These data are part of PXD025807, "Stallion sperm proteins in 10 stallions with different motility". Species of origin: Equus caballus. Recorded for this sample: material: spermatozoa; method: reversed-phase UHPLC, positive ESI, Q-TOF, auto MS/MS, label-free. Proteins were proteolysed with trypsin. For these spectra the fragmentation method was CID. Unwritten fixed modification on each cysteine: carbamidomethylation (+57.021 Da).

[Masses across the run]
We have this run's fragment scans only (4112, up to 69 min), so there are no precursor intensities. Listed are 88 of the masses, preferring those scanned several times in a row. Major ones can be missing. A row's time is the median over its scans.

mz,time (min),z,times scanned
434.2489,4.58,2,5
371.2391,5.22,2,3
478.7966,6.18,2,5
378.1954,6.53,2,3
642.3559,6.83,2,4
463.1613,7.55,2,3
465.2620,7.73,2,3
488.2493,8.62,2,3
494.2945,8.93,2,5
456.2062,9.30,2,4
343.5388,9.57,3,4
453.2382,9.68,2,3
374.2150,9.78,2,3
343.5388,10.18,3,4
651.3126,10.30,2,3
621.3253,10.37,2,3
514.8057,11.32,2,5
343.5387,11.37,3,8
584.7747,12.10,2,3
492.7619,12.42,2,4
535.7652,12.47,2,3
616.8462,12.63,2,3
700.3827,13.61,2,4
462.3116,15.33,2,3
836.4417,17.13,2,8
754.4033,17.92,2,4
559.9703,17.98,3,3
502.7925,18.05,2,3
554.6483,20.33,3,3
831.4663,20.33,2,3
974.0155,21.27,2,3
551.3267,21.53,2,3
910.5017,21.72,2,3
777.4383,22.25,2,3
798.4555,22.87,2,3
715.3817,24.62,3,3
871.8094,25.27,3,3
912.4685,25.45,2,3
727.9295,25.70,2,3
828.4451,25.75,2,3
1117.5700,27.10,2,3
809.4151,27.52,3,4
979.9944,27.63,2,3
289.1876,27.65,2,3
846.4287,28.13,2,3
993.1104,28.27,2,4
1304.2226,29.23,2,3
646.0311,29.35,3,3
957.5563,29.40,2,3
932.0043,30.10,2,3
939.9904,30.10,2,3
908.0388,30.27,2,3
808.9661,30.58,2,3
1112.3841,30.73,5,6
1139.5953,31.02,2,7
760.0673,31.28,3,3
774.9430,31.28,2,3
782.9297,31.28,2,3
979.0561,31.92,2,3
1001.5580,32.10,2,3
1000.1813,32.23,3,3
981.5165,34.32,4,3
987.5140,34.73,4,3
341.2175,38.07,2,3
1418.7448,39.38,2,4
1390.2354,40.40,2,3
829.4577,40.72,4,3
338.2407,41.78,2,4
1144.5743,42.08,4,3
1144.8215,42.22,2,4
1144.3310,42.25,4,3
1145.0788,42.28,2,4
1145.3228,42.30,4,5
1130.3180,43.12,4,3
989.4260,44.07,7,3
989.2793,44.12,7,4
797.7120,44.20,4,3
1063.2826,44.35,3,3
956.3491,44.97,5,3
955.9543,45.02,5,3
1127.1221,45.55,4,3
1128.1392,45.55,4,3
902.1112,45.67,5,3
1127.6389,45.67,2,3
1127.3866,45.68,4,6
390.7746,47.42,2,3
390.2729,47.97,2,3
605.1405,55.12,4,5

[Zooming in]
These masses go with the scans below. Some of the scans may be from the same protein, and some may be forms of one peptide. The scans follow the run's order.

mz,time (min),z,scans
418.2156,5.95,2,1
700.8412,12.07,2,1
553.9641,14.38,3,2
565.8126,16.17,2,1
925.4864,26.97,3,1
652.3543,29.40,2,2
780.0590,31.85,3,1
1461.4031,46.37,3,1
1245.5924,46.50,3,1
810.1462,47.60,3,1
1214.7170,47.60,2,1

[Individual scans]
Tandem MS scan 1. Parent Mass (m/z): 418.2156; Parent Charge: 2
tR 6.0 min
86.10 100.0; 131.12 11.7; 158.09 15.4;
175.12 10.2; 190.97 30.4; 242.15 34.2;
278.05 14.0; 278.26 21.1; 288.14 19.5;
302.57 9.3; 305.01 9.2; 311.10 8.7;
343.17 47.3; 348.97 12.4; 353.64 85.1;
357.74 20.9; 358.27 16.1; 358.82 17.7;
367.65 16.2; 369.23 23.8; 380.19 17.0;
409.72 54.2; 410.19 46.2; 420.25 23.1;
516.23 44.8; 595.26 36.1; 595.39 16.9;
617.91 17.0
What it could be: none found

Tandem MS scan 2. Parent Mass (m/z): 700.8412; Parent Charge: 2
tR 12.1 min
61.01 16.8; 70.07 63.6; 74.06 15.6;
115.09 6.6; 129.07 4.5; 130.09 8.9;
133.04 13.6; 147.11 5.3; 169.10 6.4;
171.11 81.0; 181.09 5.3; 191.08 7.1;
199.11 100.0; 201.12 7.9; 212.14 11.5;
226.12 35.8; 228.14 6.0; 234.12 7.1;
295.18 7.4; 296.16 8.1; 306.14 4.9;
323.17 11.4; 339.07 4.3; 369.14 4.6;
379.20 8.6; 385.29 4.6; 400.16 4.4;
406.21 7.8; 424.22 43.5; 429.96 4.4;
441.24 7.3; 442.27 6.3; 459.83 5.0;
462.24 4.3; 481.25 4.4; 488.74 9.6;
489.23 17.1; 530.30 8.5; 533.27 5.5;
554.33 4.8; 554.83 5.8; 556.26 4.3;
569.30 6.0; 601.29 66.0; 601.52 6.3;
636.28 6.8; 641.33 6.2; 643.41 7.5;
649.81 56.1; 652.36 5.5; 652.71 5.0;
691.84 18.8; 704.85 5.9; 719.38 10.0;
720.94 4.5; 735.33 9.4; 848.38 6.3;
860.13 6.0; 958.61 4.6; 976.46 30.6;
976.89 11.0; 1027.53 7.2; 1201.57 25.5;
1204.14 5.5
What it could be: not identified

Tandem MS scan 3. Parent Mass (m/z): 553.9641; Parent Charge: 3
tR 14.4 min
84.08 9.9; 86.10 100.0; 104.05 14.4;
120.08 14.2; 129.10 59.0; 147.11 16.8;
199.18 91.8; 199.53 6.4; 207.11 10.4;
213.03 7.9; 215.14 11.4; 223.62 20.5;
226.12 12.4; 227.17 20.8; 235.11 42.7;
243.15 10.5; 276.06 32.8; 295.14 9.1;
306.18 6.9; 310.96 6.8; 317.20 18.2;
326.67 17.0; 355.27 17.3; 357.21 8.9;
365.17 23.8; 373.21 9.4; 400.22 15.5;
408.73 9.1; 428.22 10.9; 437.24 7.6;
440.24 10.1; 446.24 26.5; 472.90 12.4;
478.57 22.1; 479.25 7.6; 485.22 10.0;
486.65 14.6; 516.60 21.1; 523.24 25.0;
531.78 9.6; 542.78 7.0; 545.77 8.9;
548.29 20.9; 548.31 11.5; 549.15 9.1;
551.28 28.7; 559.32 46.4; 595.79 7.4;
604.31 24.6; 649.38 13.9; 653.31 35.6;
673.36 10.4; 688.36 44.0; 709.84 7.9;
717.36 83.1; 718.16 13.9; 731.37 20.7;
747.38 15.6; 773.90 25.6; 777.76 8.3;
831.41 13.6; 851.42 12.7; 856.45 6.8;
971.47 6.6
What it could be:
- ILKDEMNKEIEAAR	very strong
Source protein: Outer dense fiber protein 2 (ODF2, A0A3Q2H439)
Explained peaks: 317.20 y3 | 446.24 y4 | 223.62 y4++ | 559.32 y5 | 688.36 y6 | 408.73 y7++ | 595.79 y10++ | 653.31 y11++ | 717.36 y12++ | 478.57 y12+++ | 773.90 y13++ | 227.17 b2 | 355.27 b3 | 551.28 b9++ | 400.22 y7-NH3++ | 542.78 b9-NH3++ | 199.18 a2 | 548.29 prec-NH3+++ | 243.15 internal-NK | 357.21 internal-LKD | 84.08 imm(K-NH3) | 86.10 imm(L/I) | 104.05 imm(M)

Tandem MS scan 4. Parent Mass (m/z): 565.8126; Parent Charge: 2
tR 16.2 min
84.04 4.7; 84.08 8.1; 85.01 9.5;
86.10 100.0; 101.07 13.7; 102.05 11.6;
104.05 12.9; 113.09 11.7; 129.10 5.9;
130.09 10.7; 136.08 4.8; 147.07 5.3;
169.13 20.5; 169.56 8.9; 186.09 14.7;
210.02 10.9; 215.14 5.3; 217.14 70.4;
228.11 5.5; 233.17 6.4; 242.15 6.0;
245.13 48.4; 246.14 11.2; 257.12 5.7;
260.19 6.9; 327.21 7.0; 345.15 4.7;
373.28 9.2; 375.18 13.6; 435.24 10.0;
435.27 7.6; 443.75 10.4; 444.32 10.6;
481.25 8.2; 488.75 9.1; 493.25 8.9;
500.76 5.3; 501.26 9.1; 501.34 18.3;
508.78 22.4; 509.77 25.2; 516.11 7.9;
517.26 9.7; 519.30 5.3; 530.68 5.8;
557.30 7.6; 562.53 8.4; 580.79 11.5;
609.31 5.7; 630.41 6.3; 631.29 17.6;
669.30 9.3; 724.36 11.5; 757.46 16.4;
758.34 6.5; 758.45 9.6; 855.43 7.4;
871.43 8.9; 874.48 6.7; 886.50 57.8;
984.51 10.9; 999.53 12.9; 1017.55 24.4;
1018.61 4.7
What it could be:
- LMEQQGALLK	strong
Source protein: Outer dense fiber protein 2 (ODF2, A0A3Q2H439)
Explained peaks: 260.19 y2 | 373.28 y3 | 444.32 y4 | 501.34 y5 | 757.46 y7 | 886.50 y8 | 443.75 y8++ | 1017.55 y9 | 245.13 b2 | 758.34 b7 | 871.43 b8 | 984.51 b9 | 129.10 y1-H2O | 130.09 y1-NH3 | 435.24 y8-NH3++ | 999.53 y9-H2O | 500.76 y9-NH3++ | 669.30 b6-H2O | 217.14 a2 | 557.30 prec-NH3++ | 186.09 internal-QG | 242.15 internal-GAL | 257.12 internal-QQ | 84.04 imm(E-H2O) | 84.08 imm(K-NH3) | 86.10 imm(L/I) | 101.07 imm(Q) | 102.05 imm(E) | 104.05 imm(M)

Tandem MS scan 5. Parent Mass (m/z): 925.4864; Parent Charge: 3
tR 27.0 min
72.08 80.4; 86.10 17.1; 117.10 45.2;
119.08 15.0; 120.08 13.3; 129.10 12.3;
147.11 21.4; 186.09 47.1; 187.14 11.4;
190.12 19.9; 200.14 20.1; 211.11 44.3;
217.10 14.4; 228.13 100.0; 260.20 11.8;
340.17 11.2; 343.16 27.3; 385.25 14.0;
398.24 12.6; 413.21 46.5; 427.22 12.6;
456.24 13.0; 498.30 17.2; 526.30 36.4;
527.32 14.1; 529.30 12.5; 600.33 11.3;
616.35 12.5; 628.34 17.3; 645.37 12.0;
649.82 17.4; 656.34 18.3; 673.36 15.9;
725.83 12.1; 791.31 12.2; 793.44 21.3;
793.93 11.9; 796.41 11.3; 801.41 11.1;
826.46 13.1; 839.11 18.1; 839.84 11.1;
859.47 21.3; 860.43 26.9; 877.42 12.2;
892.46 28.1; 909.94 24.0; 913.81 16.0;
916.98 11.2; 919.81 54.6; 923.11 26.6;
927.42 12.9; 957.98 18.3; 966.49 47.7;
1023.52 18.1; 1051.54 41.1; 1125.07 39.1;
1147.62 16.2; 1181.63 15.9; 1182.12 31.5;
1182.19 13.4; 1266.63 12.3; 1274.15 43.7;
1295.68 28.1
What it could be:
- VQGQLFGILTTTAQEGGHYDGVEIIK	strong
Source protein: Mitochondria-eating protein (SPATA18, A0A3Q2GWW7)
Explained peaks: 147.11 y1 | 260.20 y2 | 187.14 y3++ | 909.94 y17++ | 966.49 y18++ | 1051.54 y20++ | 1125.07 y21++ | 1181.63 y22++ | 1274.15 y24++ | 892.46 y25+++ | 228.13 b2 | 413.21 b4 | 526.30 b5 | 673.36 b6 | 129.10 y1-H2O | 649.82 y12-H2O++ | 957.98 y18-NH3++ | 211.11 b2-NH3 | 656.34 b6-NH3 | 200.14 a2 | 498.30 a5 | 645.37 a6 | 919.81 prec-NH3+++ | 186.09 internal-QG | 385.25 internal-GILT | 72.08 imm(V) | 86.10 imm(L/I) | 120.08 imm(F) | 1182.12 y22++ 13C

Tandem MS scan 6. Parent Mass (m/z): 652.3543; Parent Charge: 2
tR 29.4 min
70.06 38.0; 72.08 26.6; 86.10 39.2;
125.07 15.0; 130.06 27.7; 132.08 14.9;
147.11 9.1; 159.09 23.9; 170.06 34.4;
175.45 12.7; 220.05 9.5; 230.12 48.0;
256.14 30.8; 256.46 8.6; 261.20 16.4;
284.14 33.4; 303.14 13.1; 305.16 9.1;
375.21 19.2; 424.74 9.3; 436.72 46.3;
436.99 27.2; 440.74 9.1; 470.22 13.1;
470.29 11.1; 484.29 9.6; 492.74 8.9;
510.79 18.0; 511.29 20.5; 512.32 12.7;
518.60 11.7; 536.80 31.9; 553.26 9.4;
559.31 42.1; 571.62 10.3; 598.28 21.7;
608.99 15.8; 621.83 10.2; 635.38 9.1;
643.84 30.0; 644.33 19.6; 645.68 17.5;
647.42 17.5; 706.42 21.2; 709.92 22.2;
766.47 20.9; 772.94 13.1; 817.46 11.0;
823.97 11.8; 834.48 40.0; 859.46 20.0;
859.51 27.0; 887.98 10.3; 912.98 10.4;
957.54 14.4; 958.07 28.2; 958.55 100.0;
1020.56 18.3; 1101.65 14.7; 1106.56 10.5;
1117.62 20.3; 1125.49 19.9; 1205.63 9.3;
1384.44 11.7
What it could be:
- WPWQASLLFR	very strong
Source protein: tryptase (LOC100067932, F6UD89)
Explained peaks: 635.38 y5 | 706.42 y6 | 834.48 y7 | 1020.56 y8 | 510.79 y8++ | 1117.62 y9 | 559.31 y9++ | 284.14 b2 | 470.22 b3 | 598.28 b4 | 305.16 y2-NH3 | 817.46 y7-NH3 | 256.14 a2 | 643.84 prec-NH3++ | 70.06 imm(P) | 86.10 imm(L/I) | 159.09 imm(W) | 511.29 y8++ 13C

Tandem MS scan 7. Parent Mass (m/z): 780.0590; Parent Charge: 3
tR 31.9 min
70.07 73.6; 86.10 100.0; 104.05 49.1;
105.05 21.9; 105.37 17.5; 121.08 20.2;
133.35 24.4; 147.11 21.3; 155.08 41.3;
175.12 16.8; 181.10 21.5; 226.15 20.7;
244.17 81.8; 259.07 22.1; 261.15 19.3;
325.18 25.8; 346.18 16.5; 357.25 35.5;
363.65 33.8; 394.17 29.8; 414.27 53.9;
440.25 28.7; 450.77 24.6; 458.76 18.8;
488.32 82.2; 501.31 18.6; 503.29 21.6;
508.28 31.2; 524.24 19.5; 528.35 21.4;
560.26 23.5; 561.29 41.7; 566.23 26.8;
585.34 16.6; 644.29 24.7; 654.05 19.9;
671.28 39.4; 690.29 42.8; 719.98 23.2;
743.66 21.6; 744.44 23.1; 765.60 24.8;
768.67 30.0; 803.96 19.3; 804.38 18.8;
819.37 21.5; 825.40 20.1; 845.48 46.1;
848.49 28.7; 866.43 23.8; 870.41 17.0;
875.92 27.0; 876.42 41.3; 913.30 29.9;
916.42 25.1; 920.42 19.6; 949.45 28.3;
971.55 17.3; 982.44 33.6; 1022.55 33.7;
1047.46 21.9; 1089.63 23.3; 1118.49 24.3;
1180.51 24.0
What it could be:
- VAMQDATAQMAMLQFISSGLPK	strong
Source protein: Aconitate hydratase, mitochondrial (ACO2, A0A9L0RDF4)
Explained peaks: 147.11 y1 | 244.17 y2 | 357.25 y3 | 414.27 y4 | 501.31 y5 | 848.49 y8 | 1089.63 y10 | 916.42 b9 | 1047.46 b10 | 1118.49 b11 | 226.15 y2-H2O | 70.07 imm(P) | 86.10 imm(L/I) | 104.05 imm(M)

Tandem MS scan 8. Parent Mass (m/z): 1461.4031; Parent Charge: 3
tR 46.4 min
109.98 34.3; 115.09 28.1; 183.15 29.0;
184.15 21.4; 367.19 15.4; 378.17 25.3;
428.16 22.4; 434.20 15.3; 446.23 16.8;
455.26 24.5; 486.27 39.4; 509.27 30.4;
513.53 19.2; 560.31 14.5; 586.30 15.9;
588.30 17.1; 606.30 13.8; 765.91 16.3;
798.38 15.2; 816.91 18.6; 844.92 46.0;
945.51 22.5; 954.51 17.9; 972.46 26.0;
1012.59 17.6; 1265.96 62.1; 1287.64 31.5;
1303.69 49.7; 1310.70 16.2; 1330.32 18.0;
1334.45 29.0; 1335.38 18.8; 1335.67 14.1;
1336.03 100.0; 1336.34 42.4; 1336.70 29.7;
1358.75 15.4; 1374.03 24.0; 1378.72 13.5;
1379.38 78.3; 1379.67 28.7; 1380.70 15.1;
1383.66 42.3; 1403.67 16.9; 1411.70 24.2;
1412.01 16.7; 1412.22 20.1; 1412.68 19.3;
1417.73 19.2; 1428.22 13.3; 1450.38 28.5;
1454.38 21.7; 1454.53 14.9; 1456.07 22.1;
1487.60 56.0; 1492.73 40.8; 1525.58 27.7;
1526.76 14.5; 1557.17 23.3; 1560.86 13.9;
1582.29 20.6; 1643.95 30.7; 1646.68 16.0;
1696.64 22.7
What it could be:
- TFEPLPFLQFINLGCNLLTELSFGTFQAWHGMQFLHK	weak
Source protein: LRRC37A/B like protein 1 C-terminal domain-containing protein (LOC100063851, A0A9L0T5T2), if the peptide is right
Explained peaks: 1411.70 y24++ | 378.17 b3 | 588.30 b5 | 945.51 b8 | 1560.86 b13 | 560.31 a5

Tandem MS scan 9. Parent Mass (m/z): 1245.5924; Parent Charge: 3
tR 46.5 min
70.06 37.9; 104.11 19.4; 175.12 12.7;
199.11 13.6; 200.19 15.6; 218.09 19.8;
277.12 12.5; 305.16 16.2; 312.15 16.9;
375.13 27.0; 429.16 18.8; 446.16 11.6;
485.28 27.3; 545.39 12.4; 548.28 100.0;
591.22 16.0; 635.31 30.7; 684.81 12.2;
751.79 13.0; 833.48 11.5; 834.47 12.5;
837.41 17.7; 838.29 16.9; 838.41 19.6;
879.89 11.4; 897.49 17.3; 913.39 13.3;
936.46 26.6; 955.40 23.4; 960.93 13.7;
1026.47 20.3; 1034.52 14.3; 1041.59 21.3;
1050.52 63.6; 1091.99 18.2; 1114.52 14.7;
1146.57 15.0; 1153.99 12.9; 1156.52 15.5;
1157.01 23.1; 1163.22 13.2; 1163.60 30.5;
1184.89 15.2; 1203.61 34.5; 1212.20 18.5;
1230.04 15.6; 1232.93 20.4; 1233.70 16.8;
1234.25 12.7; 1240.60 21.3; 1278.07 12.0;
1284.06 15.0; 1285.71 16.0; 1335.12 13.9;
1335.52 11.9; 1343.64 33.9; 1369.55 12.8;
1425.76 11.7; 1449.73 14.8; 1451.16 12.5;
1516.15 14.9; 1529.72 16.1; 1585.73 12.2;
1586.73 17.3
What it could be:
- ENMAYTVECLRDDIDILMEFLLNVTTSPEFR	strong
Source protein: Cytochrome b-c1 complex subunit 2, mitochondrial (K9K4B9)
Explained peaks: 175.12 y1 | 548.28 y4 | 635.31 y5 | 837.41 y7 | 936.46 y8 | 1050.52 y9 | 1163.60 y10 | 375.13 b3 | 913.39 b15++ | 1026.47 b17++ | 1091.99 b18++ | 1156.52 b19++ | 1230.04 b20++ | 305.16 y2-NH3 | 1146.57 y10-NH3 | 591.22 b5-H2O | 960.93 b16-H2O++ | 1278.07 b21-NH3++ | 1585.73 b27-NH3++ | 277.12 internal-EF | 70.06 imm(P)

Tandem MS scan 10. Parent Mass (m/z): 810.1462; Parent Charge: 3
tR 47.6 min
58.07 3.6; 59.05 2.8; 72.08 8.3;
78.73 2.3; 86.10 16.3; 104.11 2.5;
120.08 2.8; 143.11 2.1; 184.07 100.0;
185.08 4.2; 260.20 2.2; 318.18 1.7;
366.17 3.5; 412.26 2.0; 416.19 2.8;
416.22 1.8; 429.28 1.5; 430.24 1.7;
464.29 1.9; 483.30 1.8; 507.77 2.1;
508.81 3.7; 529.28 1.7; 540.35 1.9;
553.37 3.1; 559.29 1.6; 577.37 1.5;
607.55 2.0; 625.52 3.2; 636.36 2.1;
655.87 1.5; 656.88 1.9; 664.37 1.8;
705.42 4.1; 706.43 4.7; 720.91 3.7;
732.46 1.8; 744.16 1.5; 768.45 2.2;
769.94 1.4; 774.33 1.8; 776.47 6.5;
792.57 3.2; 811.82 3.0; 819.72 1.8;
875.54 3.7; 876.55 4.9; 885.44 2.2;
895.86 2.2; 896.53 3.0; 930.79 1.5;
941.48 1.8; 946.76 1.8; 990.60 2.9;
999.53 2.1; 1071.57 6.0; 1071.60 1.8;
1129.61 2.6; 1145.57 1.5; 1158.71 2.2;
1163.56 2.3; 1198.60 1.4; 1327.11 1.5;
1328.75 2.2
What it could be:
- GAFGTLNQLGIVVGILVAQIFGLK	strong
Source protein: Solute carrier family 2, facilitated glucose transporter member 3 (SLC2A3, A0A9L0RYT5)
Explained peaks: 260.20 y2 | 464.29 y4 | 577.37 y5 | 705.42 y6 | 776.47 y7 | 875.54 y8 | 1158.71 y11 | 416.19 b5-H2O | 529.28 b6-H2O | 885.44 b9-NH3 | 941.48 b10-H2O | 412.26 internal-QLGI | 72.08 imm(V) | 86.10 imm(L/I) | 120.08 imm(F)

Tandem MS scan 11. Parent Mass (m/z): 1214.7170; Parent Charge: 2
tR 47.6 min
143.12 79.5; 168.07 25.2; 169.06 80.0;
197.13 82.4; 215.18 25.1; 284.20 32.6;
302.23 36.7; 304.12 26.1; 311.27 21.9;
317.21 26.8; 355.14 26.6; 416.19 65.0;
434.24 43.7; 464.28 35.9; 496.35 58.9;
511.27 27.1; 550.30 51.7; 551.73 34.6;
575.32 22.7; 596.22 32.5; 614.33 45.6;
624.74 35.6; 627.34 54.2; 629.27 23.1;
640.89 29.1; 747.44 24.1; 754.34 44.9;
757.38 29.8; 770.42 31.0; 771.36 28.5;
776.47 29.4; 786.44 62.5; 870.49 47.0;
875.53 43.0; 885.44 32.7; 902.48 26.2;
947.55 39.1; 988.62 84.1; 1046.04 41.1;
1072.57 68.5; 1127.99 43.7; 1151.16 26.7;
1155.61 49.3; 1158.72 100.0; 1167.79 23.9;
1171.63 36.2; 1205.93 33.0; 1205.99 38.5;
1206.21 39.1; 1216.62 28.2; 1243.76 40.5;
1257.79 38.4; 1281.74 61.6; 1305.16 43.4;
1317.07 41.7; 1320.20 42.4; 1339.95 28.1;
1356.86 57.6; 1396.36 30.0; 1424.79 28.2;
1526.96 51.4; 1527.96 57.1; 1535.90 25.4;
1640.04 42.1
Same neutral mass as scan 10, at another charge and at about the same time. Recurring here: scan 10's y4, y7, y8 and y11.
What it could be:
- GAFGTLNQLGIVVGILVAQIFGLK	strong
Source protein: Solute carrier family 2, facilitated glucose transporter member 3 (SLC2A3, A0A9L0RYT5)
Explained peaks: 317.21 y3 | 464.28 y4 | 776.47 y7 | 875.53 y8 | 988.62 y9 | 1158.72 y11 | 1257.79 y12 | 1356.86 y13 | 1526.96 y15 | 1640.04 y16 | 902.48 b9 | 1072.57 b11 | 1171.63 b12 | 416.19 b5-H2O | 885.44 b9-NH3 | 1535.90 b16-H2O | 1206.21 prec-NH3++ | 284.20 internal-LGI | 1527.96 y15 13C

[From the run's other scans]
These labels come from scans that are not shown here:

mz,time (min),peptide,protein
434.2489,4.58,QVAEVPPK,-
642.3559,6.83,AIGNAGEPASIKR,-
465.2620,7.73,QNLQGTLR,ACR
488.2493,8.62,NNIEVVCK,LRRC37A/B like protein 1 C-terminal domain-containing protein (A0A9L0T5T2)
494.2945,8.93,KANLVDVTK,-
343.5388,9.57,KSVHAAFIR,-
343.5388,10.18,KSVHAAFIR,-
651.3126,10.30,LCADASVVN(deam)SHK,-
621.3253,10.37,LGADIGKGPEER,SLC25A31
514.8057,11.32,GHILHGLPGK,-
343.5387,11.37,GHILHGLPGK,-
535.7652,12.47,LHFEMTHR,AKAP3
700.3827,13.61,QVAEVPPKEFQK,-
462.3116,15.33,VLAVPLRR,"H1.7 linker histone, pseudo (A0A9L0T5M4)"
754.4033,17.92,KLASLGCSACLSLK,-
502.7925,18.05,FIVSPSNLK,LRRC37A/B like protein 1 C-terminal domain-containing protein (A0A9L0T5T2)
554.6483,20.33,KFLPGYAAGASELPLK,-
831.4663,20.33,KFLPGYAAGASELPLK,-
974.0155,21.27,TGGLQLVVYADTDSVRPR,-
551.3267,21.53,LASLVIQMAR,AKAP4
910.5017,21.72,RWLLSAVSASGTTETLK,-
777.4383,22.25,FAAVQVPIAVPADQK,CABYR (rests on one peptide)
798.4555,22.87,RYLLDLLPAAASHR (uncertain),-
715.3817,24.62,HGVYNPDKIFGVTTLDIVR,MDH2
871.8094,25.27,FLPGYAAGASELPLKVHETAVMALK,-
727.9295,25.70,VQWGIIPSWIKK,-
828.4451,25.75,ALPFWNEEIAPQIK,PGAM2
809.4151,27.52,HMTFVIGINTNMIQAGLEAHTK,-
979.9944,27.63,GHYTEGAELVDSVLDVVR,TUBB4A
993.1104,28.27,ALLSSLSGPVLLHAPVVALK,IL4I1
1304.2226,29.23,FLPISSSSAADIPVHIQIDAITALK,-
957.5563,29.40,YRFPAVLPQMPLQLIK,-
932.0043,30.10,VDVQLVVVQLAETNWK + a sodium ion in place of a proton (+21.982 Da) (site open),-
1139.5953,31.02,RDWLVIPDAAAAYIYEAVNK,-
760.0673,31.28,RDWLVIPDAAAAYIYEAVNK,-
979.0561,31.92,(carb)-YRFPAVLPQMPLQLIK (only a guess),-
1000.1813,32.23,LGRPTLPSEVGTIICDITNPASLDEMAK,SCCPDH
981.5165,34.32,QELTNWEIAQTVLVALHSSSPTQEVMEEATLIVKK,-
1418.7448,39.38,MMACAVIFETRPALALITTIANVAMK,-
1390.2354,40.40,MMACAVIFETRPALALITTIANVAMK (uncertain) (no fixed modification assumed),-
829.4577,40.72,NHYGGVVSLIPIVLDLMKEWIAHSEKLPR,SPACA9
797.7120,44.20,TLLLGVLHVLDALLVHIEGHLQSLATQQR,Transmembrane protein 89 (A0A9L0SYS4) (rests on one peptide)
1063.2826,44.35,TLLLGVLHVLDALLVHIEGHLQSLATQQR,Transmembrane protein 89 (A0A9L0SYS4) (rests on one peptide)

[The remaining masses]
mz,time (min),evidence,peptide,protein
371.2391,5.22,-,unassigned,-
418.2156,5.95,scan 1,unassigned,-
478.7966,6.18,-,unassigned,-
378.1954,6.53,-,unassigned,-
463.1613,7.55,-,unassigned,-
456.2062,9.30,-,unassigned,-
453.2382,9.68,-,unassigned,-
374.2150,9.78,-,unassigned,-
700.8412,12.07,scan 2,unassigned,-
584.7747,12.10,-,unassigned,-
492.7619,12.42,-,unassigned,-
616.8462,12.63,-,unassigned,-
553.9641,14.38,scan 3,ILKDEMNKEIEAAR,ODF2
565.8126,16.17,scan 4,LMEQQGALLK,ODF2
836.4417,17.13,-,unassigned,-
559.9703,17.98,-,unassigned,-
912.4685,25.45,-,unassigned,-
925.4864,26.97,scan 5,VQGQLFGILTTTAQEGGHYDGVEIIK,SPATA18
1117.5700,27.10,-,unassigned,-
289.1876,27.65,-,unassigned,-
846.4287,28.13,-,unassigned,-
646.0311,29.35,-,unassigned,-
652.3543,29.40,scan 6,WPWQASLLFR,tryptase (F6UD89)
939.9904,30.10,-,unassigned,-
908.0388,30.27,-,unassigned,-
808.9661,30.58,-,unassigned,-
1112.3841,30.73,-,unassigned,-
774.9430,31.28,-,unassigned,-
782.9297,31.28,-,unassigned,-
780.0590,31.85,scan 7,VAMQDATAQMAMLQFISSGLPK,ACO2
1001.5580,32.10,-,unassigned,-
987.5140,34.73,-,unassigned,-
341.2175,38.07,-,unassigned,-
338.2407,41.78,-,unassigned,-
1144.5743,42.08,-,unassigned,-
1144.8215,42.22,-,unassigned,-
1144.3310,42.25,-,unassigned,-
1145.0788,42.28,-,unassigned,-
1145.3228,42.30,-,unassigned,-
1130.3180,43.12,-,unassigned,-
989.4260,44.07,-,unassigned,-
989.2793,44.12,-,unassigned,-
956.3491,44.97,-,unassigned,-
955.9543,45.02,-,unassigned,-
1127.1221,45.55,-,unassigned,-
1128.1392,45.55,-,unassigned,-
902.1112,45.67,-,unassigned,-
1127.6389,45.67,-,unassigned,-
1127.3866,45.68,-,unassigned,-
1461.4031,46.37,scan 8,TFEPLPFLQFINLGCNLLTELSFGTFQAWHGMQFLHK (uncertain),"LRRC37A/B like protein 1 C-terminal domain-containing protein (A0A9L0T5T2), if the peptide is right"
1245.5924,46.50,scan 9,ENMAYTVECLRDDIDILMEFLLNVTTSPEFR,"Cytochrome b-c1 complex subunit 2, mitochondrial (K9K4B9)"
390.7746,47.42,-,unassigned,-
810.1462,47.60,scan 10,GAFGTLNQLGIVVGILVAQIFGLK,SLC2A3
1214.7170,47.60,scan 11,GAFGTLNQLGIVVGILVAQIFGLK,SLC2A3
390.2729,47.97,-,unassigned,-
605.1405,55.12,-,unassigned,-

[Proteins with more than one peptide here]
- Scans 3 and 4: 2 peptides of Outer dense fiber protein 2 (ODF2, A0A3Q2H439). These scans cover residues 369-378 and 656-669 of its 912 residues.